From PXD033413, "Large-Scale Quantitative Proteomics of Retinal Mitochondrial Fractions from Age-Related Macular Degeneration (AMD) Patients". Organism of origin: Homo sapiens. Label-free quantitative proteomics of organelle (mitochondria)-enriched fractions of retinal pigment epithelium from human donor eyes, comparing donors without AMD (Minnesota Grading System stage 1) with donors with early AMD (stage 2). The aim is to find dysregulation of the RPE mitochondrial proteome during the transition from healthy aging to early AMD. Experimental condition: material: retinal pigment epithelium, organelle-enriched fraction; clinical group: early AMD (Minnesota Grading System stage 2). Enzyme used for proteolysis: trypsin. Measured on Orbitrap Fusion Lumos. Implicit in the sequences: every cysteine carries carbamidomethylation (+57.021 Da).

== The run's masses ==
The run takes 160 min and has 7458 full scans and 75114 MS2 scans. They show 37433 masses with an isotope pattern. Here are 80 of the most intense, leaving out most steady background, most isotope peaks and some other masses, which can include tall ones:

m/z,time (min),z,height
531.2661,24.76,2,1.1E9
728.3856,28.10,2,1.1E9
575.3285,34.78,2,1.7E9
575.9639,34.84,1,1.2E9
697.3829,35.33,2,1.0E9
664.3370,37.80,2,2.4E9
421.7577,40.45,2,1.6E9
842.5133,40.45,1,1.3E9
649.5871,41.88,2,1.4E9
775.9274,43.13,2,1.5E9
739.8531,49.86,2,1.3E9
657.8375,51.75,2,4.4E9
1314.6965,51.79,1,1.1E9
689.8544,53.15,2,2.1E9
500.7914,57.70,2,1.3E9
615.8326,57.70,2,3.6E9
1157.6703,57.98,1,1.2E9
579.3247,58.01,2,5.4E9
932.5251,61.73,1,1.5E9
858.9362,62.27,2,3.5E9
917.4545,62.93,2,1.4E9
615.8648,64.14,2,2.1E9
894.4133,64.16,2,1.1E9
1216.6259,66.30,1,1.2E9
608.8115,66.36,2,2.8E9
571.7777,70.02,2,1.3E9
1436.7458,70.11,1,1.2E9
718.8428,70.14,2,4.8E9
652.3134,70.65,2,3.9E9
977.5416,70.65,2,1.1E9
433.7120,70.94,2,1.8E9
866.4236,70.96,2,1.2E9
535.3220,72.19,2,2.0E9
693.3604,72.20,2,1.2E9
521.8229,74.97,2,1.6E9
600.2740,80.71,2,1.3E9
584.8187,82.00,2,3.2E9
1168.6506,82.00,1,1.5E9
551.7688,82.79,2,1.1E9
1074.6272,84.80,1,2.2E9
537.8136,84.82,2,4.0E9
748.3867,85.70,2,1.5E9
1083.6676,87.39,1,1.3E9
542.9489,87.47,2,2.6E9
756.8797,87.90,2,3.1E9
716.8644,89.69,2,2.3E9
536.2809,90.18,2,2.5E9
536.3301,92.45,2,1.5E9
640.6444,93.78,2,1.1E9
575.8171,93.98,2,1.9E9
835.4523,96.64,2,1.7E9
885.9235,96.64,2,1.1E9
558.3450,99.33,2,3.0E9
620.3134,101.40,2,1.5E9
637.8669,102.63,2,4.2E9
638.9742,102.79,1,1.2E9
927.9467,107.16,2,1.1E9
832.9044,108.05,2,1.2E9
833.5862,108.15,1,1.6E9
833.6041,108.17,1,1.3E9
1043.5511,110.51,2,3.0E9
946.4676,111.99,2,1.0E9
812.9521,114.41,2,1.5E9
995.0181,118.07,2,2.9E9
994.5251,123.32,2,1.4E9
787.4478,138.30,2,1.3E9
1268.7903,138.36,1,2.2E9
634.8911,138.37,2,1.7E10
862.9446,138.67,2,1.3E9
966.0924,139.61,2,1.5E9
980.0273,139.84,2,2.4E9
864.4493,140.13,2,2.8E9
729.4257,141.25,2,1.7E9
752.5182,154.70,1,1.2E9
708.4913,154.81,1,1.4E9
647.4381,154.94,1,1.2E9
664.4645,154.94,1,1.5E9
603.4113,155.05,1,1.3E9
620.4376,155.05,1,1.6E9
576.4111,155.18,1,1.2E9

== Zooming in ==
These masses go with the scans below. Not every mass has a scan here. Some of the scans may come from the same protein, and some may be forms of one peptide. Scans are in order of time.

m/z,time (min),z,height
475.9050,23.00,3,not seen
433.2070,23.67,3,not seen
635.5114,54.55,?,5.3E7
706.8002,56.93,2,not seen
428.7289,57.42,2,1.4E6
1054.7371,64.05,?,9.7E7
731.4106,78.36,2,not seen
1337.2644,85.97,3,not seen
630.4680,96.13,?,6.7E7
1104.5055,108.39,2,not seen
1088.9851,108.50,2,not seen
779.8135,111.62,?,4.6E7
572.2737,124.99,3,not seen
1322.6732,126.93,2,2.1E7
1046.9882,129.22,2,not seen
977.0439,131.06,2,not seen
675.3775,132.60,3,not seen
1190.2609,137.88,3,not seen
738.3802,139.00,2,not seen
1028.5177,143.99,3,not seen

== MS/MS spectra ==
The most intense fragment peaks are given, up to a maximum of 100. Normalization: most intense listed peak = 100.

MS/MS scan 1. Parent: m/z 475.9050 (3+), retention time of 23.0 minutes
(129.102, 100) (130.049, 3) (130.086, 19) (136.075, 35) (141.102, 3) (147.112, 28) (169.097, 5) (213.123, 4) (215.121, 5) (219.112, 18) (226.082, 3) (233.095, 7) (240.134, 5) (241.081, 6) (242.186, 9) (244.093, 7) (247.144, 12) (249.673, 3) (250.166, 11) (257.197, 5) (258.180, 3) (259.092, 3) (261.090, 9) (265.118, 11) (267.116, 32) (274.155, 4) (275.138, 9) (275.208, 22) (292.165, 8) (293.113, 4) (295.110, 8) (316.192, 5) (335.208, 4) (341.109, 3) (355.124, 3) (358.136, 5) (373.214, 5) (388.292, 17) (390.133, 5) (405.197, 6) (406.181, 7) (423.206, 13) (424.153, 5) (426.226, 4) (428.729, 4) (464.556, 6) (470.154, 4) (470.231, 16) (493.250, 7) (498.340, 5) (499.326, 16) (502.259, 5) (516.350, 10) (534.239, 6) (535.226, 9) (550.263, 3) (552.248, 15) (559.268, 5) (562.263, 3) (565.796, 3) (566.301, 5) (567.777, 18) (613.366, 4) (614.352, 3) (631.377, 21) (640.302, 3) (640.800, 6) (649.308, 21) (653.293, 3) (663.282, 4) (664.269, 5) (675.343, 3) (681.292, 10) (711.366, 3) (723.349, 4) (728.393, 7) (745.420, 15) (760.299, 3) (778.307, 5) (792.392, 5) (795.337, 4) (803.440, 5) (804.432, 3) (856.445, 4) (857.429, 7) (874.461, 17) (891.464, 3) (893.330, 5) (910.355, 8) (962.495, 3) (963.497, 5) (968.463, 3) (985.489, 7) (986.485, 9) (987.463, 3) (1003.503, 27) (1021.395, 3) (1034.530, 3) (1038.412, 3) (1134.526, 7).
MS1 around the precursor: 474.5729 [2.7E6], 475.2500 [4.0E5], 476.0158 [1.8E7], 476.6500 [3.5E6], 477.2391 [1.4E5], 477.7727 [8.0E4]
Leading candidate: KYMEENDQLKK
Certainty: 99%
Source protein: B-cell receptor-associated protein 31 (BCAP31, P51572)
Labelled peaks: 129.102 y1-H2O, 136.075 Imm-Y, 267.116 internal YM-CO, 147.112 y1, 1003.503 y8, 275.208 y2, 649.308 y10++, 631.377 y5, 130.086 y1-NH3, 567.777 y9++, 388.292 y3, 874.461 y7, 499.326 y4-NH3, 470.231 prec-NH3+++, 552.248 b4, 745.420 y6, 423.206 b3, 250.166 y4-NH3++, 681.292 b5, 516.350 y4, 242.186 internal LK, 535.226 b4-NH3, 275.138 b2-NH3, 261.090 internal ME, 986.485 y8-NH3, 295.110 internal YM, 910.355 b7, 292.165 b2, 857.429 y7-NH3, 728.393 y6-NH3, 493.250 y8-H2O++, 985.489 y8-H2O, 233.095 internal ME-CO, 244.093 internal EN, 406.181 b3-NH3, 534.239 b4-H2O, 241.081 internal EE-H2O, 405.197 b3-H2O, 640.800 y10-NH3++, 257.197 y2-H2O, 778.307 b6-NH3, 664.269 b5-NH3, 424.153 internal YME, 390.133 internal MEE, 316.192 y5++, 893.330 b7-NH3, 498.340 y4-H2O, 373.214 y6++, 358.136 internal NDQ, 559.268 y9-NH3++, 502.259 y8++, 795.337 b6, 856.445 y7-H2O, 428.729 y7-H2O++, 274.155 b2-H2O, 613.366 y5-H2O, 663.282 b5-H2O, 1021.395 b8-NH3, 258.180 y2-NH3, 226.082 internal EN-H2O, 1038.412 b8, 614.352 y5-NH3, 640.302 b10++, 259.092 internal EE, 653.293 a5

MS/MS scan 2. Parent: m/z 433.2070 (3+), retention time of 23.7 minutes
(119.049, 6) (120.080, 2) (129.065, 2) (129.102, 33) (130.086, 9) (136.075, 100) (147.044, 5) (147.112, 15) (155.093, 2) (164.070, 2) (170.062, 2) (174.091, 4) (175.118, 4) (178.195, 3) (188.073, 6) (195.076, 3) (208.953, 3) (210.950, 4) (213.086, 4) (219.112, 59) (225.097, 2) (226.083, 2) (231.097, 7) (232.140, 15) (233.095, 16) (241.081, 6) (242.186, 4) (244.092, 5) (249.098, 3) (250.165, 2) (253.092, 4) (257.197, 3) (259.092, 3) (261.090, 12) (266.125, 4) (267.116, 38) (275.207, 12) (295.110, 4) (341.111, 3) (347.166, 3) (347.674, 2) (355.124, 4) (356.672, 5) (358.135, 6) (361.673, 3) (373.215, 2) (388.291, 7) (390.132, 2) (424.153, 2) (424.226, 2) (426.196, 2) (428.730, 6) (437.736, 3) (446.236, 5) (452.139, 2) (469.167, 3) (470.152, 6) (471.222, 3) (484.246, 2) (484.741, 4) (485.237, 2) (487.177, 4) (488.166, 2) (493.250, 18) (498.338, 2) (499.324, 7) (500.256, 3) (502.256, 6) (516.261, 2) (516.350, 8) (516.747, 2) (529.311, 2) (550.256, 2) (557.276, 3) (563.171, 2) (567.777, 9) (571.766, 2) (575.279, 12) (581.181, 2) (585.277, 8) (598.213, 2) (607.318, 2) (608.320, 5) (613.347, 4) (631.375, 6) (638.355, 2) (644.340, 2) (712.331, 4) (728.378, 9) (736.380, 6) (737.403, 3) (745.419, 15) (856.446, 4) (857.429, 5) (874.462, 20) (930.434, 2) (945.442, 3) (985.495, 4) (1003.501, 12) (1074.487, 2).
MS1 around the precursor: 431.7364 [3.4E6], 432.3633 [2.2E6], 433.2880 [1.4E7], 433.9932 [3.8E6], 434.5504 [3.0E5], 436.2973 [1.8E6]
Relative to scan 1, the neutral mass is about 128.09 Da lighter. Recurring here: scan 1's y4, y5, y6, y6++, y7, y8, y8++ and y9++. Shifted by that mass: scan 1's b3 to 295.110 (b2 here), b4 to 424.153 (b3 here).
Leading candidate: YMEENDQLKK
Certainty: 99%
Source protein: B-cell receptor-associated protein 31 (BCAP31, P51572)
Labelled peaks: 136.075 Imm-Y, 267.116 a2, 129.102 y1-H2O, 874.462 y7, 493.250 y8-H2O++, 233.095 internal ME-CO, 147.112 y1, 745.419 y6, 275.207 y2, 261.090 internal ME, 1003.501 y8, 567.777 y9++, 130.086 y1-NH3, 516.350 y4, 231.097 internal EE-CO, 388.291 y3, 499.324 y4-NH3, 241.081 internal EE-H2O, 502.256 y8++, 631.375 y5, 358.135 internal NDQ, 428.730 y7-H2O++, 857.429 y7-NH3, 244.092 internal EN, 242.186 internal LK, 487.177 internal ENDQ, 295.110 b2, 856.446 y7-H2O, 985.495 y8-H2O, 259.092 internal EE, 437.736 y7++, 471.222 internal NDQL, 257.197 y2-H2O, 424.153 b3, 373.215 y6++, 250.165 y4-NH3++, 226.083 internal EN-H2O, 498.338 y4-H2O, 390.132 internal MEE
Likely also present: KPEDWDERPK [z=3] - 529.311 y4, 644.340 y5, 945.442 y7, 1074.487 y8

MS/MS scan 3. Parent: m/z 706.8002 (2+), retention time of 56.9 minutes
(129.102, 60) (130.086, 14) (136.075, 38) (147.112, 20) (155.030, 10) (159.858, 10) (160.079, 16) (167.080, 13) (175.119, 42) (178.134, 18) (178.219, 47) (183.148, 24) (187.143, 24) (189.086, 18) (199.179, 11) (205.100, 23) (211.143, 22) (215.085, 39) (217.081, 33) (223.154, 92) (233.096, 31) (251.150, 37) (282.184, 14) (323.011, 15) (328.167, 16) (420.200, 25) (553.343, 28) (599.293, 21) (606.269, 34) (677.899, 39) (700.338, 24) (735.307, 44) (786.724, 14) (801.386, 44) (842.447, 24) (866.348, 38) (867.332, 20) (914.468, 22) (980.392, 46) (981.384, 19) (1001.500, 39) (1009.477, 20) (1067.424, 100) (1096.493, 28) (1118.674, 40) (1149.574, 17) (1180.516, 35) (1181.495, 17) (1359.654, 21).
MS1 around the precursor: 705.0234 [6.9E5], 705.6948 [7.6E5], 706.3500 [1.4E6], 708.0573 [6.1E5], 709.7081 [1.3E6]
Leading candidate: MTISNMEADMNR
Certainty: 99%
Source protein: Kinesin-like protein KIF21A (KIF21A, Q7Z4S6)
Labelled peaks: 1067.424 y9, 980.392 y8, 735.307 y6, 175.119 y1, 215.085 b2-H2O, 866.348 y7, 1180.516 y10, 606.269 y5, 233.096 b2, 420.200 y3, 205.100 a2, 328.167 b3-H2O
Likely also present: HIGKPLLGGPFSLTTHTGER [z=3] - 251.150 b2, 599.293 y5, 700.338 y6, 801.386 y7, 914.468 y8, 1001.500 y9

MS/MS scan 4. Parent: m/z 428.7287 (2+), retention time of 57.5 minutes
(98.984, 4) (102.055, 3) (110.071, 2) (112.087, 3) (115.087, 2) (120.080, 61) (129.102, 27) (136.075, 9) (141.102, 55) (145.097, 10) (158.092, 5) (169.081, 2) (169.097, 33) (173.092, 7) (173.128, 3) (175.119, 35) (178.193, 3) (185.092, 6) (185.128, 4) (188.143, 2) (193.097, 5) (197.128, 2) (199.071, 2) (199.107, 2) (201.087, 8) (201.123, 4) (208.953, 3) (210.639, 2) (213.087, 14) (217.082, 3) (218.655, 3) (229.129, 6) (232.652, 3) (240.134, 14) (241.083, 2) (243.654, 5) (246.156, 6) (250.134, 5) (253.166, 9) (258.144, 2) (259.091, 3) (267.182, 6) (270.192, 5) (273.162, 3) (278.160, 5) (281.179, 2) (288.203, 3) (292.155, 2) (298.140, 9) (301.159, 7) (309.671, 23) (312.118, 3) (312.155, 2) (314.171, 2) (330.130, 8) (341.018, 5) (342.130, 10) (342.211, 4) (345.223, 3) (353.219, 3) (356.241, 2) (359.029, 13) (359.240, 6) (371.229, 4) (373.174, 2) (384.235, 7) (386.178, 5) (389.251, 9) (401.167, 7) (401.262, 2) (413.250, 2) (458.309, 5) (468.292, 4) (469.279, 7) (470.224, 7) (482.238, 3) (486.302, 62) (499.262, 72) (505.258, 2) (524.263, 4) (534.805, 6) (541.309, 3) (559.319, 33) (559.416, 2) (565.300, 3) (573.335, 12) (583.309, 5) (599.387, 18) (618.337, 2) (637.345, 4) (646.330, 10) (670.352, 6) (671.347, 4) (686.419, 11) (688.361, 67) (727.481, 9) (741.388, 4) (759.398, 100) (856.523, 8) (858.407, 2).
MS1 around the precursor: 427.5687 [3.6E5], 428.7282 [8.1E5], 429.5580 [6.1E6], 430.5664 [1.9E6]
Leading candidate: PAEEALAR
Certainty: 99%
Source protein: Retinol-binding protein 3 (RBP3, P10745)
Labelled peaks: 759.398 y7, 688.361 y6, 141.102 a2, 175.119 y1, 559.319 y5, 169.097 b2, 298.140 b3, 330.130 internal AEE, 401.167 internal AEEA, 670.352 y6-H2O, 229.129 y2-NH3, 246.156 y2, 359.240 y3, 158.092 y1-NH3, 741.388 y7-H2O, 342.211 y3-NH3, 112.087 Imm-R-NH3, 312.118 internal AEE-H2O, 541.309 y5-H2O, 102.055 Imm-E, 413.250 y4-NH3, 314.171 internal EAL

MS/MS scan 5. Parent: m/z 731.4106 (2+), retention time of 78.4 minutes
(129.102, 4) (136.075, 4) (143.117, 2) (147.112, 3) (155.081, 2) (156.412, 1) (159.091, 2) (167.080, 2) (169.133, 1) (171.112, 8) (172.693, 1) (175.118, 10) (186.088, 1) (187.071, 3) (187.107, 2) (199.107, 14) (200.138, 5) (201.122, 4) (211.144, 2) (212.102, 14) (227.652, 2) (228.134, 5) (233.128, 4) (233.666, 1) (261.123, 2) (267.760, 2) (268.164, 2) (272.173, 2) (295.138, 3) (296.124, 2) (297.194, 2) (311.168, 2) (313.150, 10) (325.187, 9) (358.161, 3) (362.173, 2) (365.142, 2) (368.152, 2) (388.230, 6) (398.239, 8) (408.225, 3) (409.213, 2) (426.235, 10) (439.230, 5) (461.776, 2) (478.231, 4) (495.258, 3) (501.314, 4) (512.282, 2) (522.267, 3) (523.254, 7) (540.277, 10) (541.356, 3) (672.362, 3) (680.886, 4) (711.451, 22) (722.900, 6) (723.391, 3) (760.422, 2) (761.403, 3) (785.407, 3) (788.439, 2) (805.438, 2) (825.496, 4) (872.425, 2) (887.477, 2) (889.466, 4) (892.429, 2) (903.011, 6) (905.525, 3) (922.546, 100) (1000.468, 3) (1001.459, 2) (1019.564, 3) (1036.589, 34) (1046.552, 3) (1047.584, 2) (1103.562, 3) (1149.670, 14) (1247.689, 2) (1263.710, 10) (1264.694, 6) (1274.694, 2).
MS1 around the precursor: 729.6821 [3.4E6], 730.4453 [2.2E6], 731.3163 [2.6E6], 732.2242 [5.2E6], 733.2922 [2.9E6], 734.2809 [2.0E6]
Leading candidate: TPNLNPNPLINVR
Certainty: 99%
Source protein: Membralin (TMEM259, Q4ZIN3)
Labelled peaks: 922.546 y8, 1036.589 y9, 711.451 y6, 199.107 b2, 212.102 internal PN, 1149.670 y10, 540.277 b5, 313.150 b3, 1263.710 y11, 175.118 y1, 426.235 b4, 325.187 internal PNL, 398.239 a4, 171.112 a2, 523.254 b5-NH3, 722.900 prec-NH3++, 388.230 y3, 228.134 internal NL, 439.230 internal PNLN, 200.138 internal NL-CO, 825.496 y7, 501.314 y4, 680.886 y12++, 905.525 y8-NH3, 1019.564 y9-NH3, 408.225 b4-H2O, 522.267 b5-H2O, 295.138 b3-H2O, 512.282 a5, 461.776 y8++, 296.124 b3-NH3, 211.144 internal PL

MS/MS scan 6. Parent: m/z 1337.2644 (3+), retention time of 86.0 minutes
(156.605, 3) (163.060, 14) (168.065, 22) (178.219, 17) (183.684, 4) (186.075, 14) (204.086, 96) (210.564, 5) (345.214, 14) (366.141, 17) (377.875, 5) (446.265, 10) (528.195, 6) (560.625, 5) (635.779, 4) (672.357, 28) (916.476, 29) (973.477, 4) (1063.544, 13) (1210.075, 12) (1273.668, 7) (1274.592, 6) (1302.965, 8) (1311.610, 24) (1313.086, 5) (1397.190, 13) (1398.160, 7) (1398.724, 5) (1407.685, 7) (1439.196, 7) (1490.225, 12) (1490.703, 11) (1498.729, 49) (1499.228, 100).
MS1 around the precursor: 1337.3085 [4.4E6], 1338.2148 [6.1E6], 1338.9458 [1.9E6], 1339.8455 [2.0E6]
Leading candidate: VFKPPSSTEALN[Glycan:HexNAc2Hex5]DSQEFPFPETPTK
Certainty: 90%
Source protein: Membralin (TMEM259, Q4ZIN3)
Labelled peaks: 1499.228 Y1++ iso1, 204.086 HexNAc oxonium, 1498.729 Y1++, 916.476 y8, 672.357 y6, 168.065 HexNAc-2H2O oxonium, 366.141 HexHexNAc oxonium, 345.214 y3, 186.075 HexNAc-H2O oxonium, 1063.544 y9, 1397.190 Y0++, 1210.075 y22++, 446.265 y4, 1407.685 y12, 528.195 Hex2HexNAc oxonium

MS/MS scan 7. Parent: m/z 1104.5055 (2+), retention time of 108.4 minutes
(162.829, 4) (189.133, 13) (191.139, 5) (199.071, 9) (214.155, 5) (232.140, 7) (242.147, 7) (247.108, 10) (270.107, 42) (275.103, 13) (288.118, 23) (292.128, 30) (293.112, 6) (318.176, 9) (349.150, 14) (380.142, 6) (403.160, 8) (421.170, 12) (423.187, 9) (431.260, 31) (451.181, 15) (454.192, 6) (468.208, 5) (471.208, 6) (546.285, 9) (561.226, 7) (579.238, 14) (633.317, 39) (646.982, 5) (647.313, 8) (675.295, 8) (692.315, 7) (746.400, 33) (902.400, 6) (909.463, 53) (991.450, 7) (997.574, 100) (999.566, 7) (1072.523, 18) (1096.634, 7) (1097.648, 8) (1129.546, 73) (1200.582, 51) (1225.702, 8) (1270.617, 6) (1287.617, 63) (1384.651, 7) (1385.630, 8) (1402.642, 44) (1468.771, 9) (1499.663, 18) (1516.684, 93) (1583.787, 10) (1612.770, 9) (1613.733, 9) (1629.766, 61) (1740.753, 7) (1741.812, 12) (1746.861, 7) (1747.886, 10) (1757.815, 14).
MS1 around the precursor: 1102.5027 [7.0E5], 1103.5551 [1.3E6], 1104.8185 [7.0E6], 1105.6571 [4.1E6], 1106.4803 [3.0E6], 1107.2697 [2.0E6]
Leading candidate: ASEYQLNDSAGYYLSDLER[Methyl]
Certainty: 85%
Source protein: Guanine nucleotide-binding protein G(t) subunit alpha-1 (GNAT1, P11488)
Labelled peaks: 1516.684 y13, 1129.546 y9, 1287.617 y11, 1629.766 y14, 909.463 y7, 1200.582 y10, 1402.642 y12, 270.107 b3-H2O, 633.317 y5, 746.400 y6, 431.260 y3, 292.128 internal YQ, 288.118 b3, 1499.663 y13-NH3, 1072.523 y8, 451.181 b4, 1757.815 y15, 579.238 b5, 275.103 internal EY-H2O, 189.133 y1, 421.170 internal EYQ, 423.187 a4, 318.176 y2, 546.285 y4, 403.160 internal EYQ-H2O, 675.295 b6-NH3, 561.226 b5-H2O, 242.147 internal QL, 692.315 b6, 293.112 internal EY, 380.142 internal SEY, 214.155 internal QL-CO

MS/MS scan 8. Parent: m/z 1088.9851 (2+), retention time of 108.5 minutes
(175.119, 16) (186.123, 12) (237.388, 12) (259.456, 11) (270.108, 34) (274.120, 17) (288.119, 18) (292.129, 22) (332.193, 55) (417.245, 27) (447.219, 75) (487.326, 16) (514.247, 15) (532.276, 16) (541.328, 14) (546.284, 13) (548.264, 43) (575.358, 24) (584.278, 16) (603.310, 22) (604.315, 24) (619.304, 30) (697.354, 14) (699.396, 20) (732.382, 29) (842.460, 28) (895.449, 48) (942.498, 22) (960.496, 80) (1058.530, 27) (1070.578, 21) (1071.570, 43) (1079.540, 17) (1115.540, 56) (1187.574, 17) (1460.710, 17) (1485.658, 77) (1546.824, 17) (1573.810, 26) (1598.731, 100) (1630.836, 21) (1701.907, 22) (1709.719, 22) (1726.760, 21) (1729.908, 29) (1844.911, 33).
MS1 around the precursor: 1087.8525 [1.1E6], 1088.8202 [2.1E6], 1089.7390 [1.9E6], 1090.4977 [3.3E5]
Compared with scan 7, the neutral mass is about 31.04 Da lighter. Shared peaks include scan 7's b3. Shifted by that mass: scan 7's y13 to 1485.658, y14 to 1598.731, y15 to 1726.760.
Leading candidate: ASEYQLN[Ammonia-loss]DSAGYYLSDLER
Certainty: 70%
Source protein: Guanine nucleotide-binding protein G(t) subunit alpha-1 (GNAT1, P11488), if the peptide is right
Labelled peaks: 1598.731 y14, 1485.658 y13, 1115.540 y9, 895.449 y7, 270.108 b3-H2O, 619.304 y5, 732.382 y6, 417.245 y3, 1058.530 y8, 292.129 internal AGY, 1726.760 y15, 288.119 b3, 175.119 y1, 532.276 y4

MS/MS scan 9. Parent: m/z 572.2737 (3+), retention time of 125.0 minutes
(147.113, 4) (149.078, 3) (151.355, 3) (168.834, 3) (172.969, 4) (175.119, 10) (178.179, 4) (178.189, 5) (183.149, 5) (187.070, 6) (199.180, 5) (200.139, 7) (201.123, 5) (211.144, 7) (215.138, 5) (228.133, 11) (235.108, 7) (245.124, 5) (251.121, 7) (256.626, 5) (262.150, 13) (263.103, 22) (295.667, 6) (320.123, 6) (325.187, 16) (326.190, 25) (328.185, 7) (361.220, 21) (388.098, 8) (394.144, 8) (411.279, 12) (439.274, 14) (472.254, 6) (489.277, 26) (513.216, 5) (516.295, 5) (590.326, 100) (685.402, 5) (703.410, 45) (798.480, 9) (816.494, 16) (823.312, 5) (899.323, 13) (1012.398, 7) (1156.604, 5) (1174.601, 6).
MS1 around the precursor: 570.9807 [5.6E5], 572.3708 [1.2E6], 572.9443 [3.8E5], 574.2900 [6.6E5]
Leading candidate: FDMFGDGELLTQVSR
Certainty: 99%
Source protein: Retinol-binding protein 3 (RBP3, P10745)
Labelled peaks: 590.326 y5, 703.410 y6, 489.277 y4, 263.103 b2, 361.220 y3, 816.494 y7, 899.323 b8, 262.150 y2, 228.133 internal QV, 175.119 y1, 798.480 y7-H2O, 394.144 b3, 235.108 a2, 200.139 internal QV-CO, 320.123 internal FGD, 187.070 internal GE, 295.667 y5++, 1174.601 y11, 472.254 y4-NH3, 1156.604 y11-H2O, 685.402 y6-H2O, 215.138 internal LT, 245.124 y2-NH3

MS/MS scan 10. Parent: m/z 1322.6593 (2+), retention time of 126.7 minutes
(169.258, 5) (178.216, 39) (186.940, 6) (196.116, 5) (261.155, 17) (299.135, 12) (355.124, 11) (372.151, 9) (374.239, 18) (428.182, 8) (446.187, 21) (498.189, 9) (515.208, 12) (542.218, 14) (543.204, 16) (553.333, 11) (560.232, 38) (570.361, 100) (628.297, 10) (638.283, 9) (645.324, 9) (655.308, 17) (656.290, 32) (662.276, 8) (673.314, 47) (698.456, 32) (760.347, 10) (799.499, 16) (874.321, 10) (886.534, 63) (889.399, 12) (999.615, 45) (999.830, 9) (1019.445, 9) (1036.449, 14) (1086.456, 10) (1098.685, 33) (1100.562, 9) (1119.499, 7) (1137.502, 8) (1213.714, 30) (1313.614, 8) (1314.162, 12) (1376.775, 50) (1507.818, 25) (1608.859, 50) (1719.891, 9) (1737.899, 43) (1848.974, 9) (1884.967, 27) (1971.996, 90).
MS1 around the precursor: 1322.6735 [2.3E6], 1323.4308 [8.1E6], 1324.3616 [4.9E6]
Leading candidate: TSQENISFETMYDVLSTKPVLNK
Certainty: 99%
Source protein: Acid ceramidase (ASAH1, Q13510)
Labelled peaks: 570.361 y5, 1971.996 y17, 886.534 y8, 1608.859 y14, 1376.775 y12, 673.314 b6, 999.615 y9, 1737.899 y15, 560.232 b5, 1098.685 y10, 656.290 b6-NH3, 698.456 y6, 1213.714 y11, 1884.967 y16, 1507.818 y13, 446.187 b4, 374.239 y3, 261.155 y2, 655.308 b6-H2O, 799.499 y7, 543.204 b5-NH3, 1036.449 b9, 542.218 b5-H2O, 1314.162 prec-NH3++, 889.399 b8-H2O, 299.135 b3-H2O, 553.333 y5-NH3, 760.347 b7, 1719.891 y15-H2O, 372.151 internal QEN, 1137.502 b10, 428.182 b4-H2O, 1119.499 b10-H2O

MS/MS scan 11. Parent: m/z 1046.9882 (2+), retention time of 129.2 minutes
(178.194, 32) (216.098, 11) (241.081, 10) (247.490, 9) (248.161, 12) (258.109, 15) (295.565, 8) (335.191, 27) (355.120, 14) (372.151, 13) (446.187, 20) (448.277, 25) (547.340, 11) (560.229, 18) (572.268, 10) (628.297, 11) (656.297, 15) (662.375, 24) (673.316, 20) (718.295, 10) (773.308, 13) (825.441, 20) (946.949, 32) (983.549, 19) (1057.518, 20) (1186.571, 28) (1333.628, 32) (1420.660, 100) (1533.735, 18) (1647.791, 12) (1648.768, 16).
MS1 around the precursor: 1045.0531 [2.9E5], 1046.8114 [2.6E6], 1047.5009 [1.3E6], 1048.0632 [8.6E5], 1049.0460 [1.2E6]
Relative to scan 10, the neutral mass is about 551.34 Da lighter. The peaks in common include that scan's b4, b5 and b6. Shifted by that mass: that scan's y7 to 248.161 (y2 here), y8 to 335.191 (y3 here), y9 to 448.277 (y4 here), y10 to 547.340 (y5 here), y11 to 662.375 (y6 here).
Leading candidate: TSQENISFETMYDVLSTK
Certainty: 99%
Source protein: Acid ceramidase (ASAH1, Q13510)
Labelled peaks: 1420.660 y12, 1333.628 y11, 1186.571 y10, 335.191 y3, 448.277 y4, 662.375 y6, 1057.518 y9, 673.316 b6, 446.187 b4, 825.441 y7, 1533.735 y13, 560.229 b5, 258.109 internal QE, 656.297 b6-NH3, 372.151 internal QEN, 248.161 y2, 1647.791 y14, 216.098 internal SQ, 547.340 y5

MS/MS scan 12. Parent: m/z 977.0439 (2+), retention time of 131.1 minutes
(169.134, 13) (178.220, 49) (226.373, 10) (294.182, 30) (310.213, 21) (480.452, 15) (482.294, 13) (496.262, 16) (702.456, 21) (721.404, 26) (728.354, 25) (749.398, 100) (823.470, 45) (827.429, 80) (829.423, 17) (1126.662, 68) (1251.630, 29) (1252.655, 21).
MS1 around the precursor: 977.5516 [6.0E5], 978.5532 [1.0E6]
Leading candidate: PPSVFAEVPQAQPVLVFK
Certainty: 60%
Source protein: Aspartate aminotransferase, cytoplasmic (GOT1, P17174), if the peptide is right
Labelled peaks: 827.429 b8, 1126.662 y10, 294.182 y2, 1251.630 b12, 728.354 b7, 310.213 internal PVL, 702.456 y6

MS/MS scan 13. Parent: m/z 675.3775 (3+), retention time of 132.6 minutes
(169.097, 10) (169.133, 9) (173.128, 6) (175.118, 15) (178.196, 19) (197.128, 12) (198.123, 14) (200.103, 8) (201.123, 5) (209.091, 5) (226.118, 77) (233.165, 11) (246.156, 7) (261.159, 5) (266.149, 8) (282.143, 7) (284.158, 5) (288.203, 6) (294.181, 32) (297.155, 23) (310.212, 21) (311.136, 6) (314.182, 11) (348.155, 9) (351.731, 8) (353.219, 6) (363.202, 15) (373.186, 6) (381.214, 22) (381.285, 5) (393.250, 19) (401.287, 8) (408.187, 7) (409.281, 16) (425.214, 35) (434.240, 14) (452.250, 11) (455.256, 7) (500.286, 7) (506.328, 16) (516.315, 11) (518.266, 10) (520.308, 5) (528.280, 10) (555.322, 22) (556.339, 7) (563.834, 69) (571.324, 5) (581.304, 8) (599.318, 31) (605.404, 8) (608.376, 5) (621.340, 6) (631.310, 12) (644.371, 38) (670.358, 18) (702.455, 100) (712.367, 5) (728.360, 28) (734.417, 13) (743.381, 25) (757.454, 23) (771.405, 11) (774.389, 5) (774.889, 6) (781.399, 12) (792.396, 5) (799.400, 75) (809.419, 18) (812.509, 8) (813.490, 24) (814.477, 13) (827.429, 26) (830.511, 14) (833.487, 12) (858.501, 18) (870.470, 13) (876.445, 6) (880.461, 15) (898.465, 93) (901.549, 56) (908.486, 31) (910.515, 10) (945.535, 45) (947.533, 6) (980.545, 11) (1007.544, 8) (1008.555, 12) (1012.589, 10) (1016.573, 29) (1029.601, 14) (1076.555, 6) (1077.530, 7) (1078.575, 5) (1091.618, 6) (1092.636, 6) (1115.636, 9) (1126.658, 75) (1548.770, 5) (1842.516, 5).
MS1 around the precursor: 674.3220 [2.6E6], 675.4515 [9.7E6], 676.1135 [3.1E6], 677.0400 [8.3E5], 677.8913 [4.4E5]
Leading candidate: APPSVFAEVPQAQPVLVFK
Certainty: 99%
Source protein: Aspartate aminotransferase, cytoplasmic (GOT1, P17174)
Labelled peaks: 702.455 y6, 898.465 b9, 226.118 internal PQ, 1126.658 y10, 799.400 b8, 563.834 y10++, 901.549 y8, 425.214 internal PQAQ, 294.181 y2, 599.318 b6, 813.490 y7-NH3, 297.155 internal PQA, 381.214 internal PPSV, 555.322 y10-NH3++, 310.212 internal PVL, 393.250 y3, 670.358 b7, 506.328 y4, 409.281 internal PVLV, 880.461 b9-H2O, 830.511 y7, 1029.601 y9, 198.123 internal PQ-CO, 434.240 b5-H2O, 870.470 a9, 631.310 internal PSVFAE, 197.128 y3++, 452.250 b5, 771.405 a8, 528.280 internal PPSVF, 169.097 b2, 1012.589 y9-NH3, 348.155 internal FAE, 581.304 b6-H2O, 200.103 internal QA, 605.404 y5, 266.149 b3, 351.731 y6++, 282.143 internal PPS, 284.158 internal PSV, 571.324 a6

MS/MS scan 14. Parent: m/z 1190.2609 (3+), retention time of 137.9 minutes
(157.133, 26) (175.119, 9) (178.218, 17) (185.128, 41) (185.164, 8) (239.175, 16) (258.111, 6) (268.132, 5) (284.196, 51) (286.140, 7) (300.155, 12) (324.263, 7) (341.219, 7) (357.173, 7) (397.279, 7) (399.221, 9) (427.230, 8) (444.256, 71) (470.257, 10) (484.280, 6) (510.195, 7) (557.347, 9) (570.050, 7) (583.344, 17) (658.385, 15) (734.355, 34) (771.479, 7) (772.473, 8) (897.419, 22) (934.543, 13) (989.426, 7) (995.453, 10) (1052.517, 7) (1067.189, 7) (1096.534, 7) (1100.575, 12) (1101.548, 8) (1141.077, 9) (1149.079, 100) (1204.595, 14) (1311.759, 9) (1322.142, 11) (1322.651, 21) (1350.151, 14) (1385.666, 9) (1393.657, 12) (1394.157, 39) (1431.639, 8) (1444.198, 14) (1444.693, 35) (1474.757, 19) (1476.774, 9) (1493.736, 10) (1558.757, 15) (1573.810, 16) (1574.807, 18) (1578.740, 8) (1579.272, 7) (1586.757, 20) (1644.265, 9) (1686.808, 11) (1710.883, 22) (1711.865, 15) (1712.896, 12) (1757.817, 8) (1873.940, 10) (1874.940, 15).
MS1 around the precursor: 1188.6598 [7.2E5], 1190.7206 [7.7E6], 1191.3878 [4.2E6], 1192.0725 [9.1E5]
Leading candidate: ALVIGEVTSGGCQPPQTYHVD[Dehydrated]DTNLYLTIPTAR
Certainty: 55%
Also possible: ALVIGEVTSGGCQPPQTYHVDD[Dehydrated]TNLYLTIPTAR [20%]; ALVIGEVTSGGCQPPQTYHVDDT[Dehydrated]NLYLTIPTAR [10%]
Localization is not certain.
Source protein: Retinol-binding protein 3 (RBP3, P10745)
Labelled peaks (best match): 1149.079 y20++, 444.256 y4, 284.196 b3, 185.128 b2, 1394.157 y25++ iso1, 1444.693 y26++ iso1, 157.133 a2, 1710.883 y15, 1586.757 y29++, 1474.757 y13, 1574.807 y14 iso1, 583.344 b6, 1573.810 y14, 658.385 y6, 1874.940 y16 iso1, 1444.198 y26++, 1350.151 y24++, 1204.595 y21-NH3++, 934.543 y8, 1393.657 y25++, 300.155 internal IGE, 1100.575 y19++, 1873.940 y16, 1493.736 y27++, 175.119 y1, 557.347 y5, 399.221 internal VIGE, 427.230 y4-NH3, 286.140 internal GEV, 771.479 y7, 397.279 b4, 1096.534 b21++

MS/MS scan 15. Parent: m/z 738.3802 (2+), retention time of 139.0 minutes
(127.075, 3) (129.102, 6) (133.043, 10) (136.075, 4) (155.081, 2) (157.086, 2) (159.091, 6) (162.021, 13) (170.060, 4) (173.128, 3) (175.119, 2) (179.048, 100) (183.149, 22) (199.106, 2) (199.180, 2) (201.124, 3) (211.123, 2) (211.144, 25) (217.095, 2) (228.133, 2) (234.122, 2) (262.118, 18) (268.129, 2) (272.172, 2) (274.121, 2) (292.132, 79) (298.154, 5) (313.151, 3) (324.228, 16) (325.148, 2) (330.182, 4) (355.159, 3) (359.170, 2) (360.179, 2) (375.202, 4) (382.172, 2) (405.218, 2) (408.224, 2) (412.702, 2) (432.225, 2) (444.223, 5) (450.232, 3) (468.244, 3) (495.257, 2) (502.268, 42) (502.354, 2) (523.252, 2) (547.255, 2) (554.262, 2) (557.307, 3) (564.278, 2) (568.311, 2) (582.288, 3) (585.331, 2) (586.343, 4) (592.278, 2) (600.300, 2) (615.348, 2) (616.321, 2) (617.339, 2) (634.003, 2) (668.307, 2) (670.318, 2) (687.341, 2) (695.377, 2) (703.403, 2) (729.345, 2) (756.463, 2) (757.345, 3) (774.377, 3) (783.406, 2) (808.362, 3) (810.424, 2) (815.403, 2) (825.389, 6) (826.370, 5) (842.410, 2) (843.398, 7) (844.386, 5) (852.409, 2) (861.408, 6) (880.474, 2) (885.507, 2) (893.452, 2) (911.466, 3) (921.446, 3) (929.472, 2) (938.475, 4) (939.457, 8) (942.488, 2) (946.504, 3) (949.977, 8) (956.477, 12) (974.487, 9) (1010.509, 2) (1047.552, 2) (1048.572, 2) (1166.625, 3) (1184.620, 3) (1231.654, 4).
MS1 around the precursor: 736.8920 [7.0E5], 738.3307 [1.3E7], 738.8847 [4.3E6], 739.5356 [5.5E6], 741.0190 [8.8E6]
Leading candidate: FNIGGPTSSIPILC
Certainty: 99%
Source protein: Retinol-binding protein 3 (RBP3, P10745)
Labelled peaks: 179.048 y1, 292.132 y2, 502.268 y4, 211.144 internal IP, 183.149 internal IP-CO, 262.118 b2, 324.228 internal IPI, 956.477 b10-H2O, 133.043 Imm-C(cam), 974.487 b10, 843.398 b9-H2O, 861.408 b9, 844.386 b9-NH3, 375.202 b3, 774.377 b8, 313.151 internal GGPT, 1184.620 b12, 757.345 b8-NH3, 1166.625 b12-H2O, 173.128 internal SI-CO, 201.124 internal SI, 432.225 b4, 199.106 internal PT, 234.122 a2, 670.318 b7-NH3, 687.341 b7, 228.133 internal NI, 405.218 y3, 615.348 y5, 274.121 y2-H2O, 155.081 internal GP

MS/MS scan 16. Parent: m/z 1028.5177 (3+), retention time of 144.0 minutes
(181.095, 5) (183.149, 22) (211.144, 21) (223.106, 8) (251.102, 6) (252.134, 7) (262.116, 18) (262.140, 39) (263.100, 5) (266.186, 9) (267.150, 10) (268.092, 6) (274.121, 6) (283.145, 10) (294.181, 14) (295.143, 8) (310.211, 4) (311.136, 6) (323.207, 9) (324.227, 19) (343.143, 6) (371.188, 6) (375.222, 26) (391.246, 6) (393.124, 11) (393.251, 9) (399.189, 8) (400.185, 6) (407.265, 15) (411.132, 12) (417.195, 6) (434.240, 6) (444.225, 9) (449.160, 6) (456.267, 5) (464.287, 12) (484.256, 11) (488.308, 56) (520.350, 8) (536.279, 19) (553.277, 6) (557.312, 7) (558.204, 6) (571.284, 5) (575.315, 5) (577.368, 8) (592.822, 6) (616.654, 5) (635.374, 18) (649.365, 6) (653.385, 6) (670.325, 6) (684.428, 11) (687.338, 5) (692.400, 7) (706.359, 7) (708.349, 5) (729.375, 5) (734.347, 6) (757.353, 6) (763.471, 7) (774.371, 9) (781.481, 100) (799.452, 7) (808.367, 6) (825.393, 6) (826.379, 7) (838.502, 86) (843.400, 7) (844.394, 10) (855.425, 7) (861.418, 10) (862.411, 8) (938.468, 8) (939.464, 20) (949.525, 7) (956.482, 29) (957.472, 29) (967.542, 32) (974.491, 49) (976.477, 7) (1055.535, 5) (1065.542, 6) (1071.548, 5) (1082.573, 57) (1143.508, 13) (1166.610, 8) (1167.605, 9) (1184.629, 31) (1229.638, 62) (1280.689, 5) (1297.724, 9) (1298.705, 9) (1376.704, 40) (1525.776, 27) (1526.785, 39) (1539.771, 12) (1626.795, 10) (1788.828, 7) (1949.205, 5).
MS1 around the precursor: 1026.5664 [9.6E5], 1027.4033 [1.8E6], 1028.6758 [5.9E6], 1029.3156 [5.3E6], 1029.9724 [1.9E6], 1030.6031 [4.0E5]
Against scan 15, this peptide measures about 1607.79 Da heavier. Recurring here: scan 15's b2, b7, b8, b9, b10 and b12.
Leading candidate: FNIGGPTSSIPILCSYFFDEGPPVLLDK
Certainty: 99%
Source protein: Retinol-binding protein 3 (RBP3, P10745)
Labelled peaks: 781.481 y7, 838.502 y8, 1229.638 y11, 1082.573 y10, 488.308 y4, 974.491 b10, 1376.704 y12, 1526.785 b15-H2O, 262.140 y2, 967.542 y9, 1184.629 b12, 956.482 b10-H2O, 957.472 b10-NH3, 375.222 y3, 183.149 internal IP-CO, 211.144 internal IP, 324.227 internal IPI, 635.374 internal PPVLLD, 262.116 b2, 407.265 internal PPVL, 294.181 internal PPV, 1539.771 y13, 411.132 internal CSY, 684.428 y6, 393.124 internal CSY-H2O, 484.256 internal PILC, 861.418 b9, 844.394 b9-NH3, 283.145 internal YF-CO, 267.150 internal FF-CO, 1626.795 y14, 774.371 b8, 1167.605 b12-NH3, 1297.724 b13, 223.106 internal SY-CO, 520.350 internal PPVLL, 295.143 internal FF, 1166.610 b12-H2O, 763.471 y7-H2O, 843.400 b9-H2O, 252.134 internal GPP, 949.525 y9-H2O, 274.121 internal LC, 1065.542 y10-NH3, 670.325 b7-NH3, 757.353 b8-NH3, 251.102 internal SY, 391.246 y7++, 311.136 internal YF, 558.204 internal CSYF, 1071.548 b11, 687.338 b7, 1280.689 b13-NH3, 263.100 internal FD, 1055.535 y18++, 310.211 internal PVL

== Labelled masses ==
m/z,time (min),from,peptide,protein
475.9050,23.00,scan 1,KYMEENDQLKK,BCAP31
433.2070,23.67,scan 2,YMEENDQLKK,BCAP31
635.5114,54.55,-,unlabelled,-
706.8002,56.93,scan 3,MTISNMEADMNR,KIF21A
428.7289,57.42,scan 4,PAEEALAR,RBP3
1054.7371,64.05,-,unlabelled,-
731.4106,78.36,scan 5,TPNLNPNPLINVR,TMEM259
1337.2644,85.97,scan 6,VFKPPSSTEALN[Glycan:HexNAc2Hex5]DSQEFPFPETPTK,TMEM259
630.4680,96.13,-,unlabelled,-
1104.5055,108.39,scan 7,ASEYQLNDSAGYYLSDLER[Methyl],GNAT1
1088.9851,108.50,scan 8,ASEYQLN[Ammonia-loss]DSAGYYLSDLER (uncertain),"GNAT1, if the peptide is right"
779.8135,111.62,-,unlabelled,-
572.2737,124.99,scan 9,FDMFGDGELLTQVSR,RBP3
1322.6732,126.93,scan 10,TSQENISFETMYDVLSTKPVLNK,ASAH1
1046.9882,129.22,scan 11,TSQENISFETMYDVLSTK,ASAH1
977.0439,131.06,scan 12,PPSVFAEVPQAQPVLVFK (uncertain),"GOT1, if the peptide is right"
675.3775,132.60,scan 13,APPSVFAEVPQAQPVLVFK,GOT1
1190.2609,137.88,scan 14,ALVIGEVTSGGCQPPQTYHVD[Dehydrated]DTNLYLTIPTAR (site uncertain),RBP3
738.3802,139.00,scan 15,FNIGGPTSSIPILC,RBP3
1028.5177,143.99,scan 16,FNIGGPTSSIPILCSYFFDEGPPVLLDK,RBP3

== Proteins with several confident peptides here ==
- Scans 1 and 2: 2 peptides of B-cell receptor-associated protein 31 (BCAP31, P51572). These scans cover residues 149-159 of its 246 residues.
- Scans 4, 9, 14, 15 and 16: 5 peptides of Retinol-binding protein 3 (RBP3, P10745). These scans cover residues 1047-1061, 1083-1110, 1164-1196 and 1218-1225 of its 1247 residues.
- Scans 5 and 6: 2 peptides of Membralin (TMEM259, Q4ZIN3). These scans cover residues 29-41 and 178-202 of its 620 residues.
- Scans 10 and 11: 2 peptides of Acid ceramidase (ASAH1, Q13510). These scans cover residues 344-366 of its 395 residues.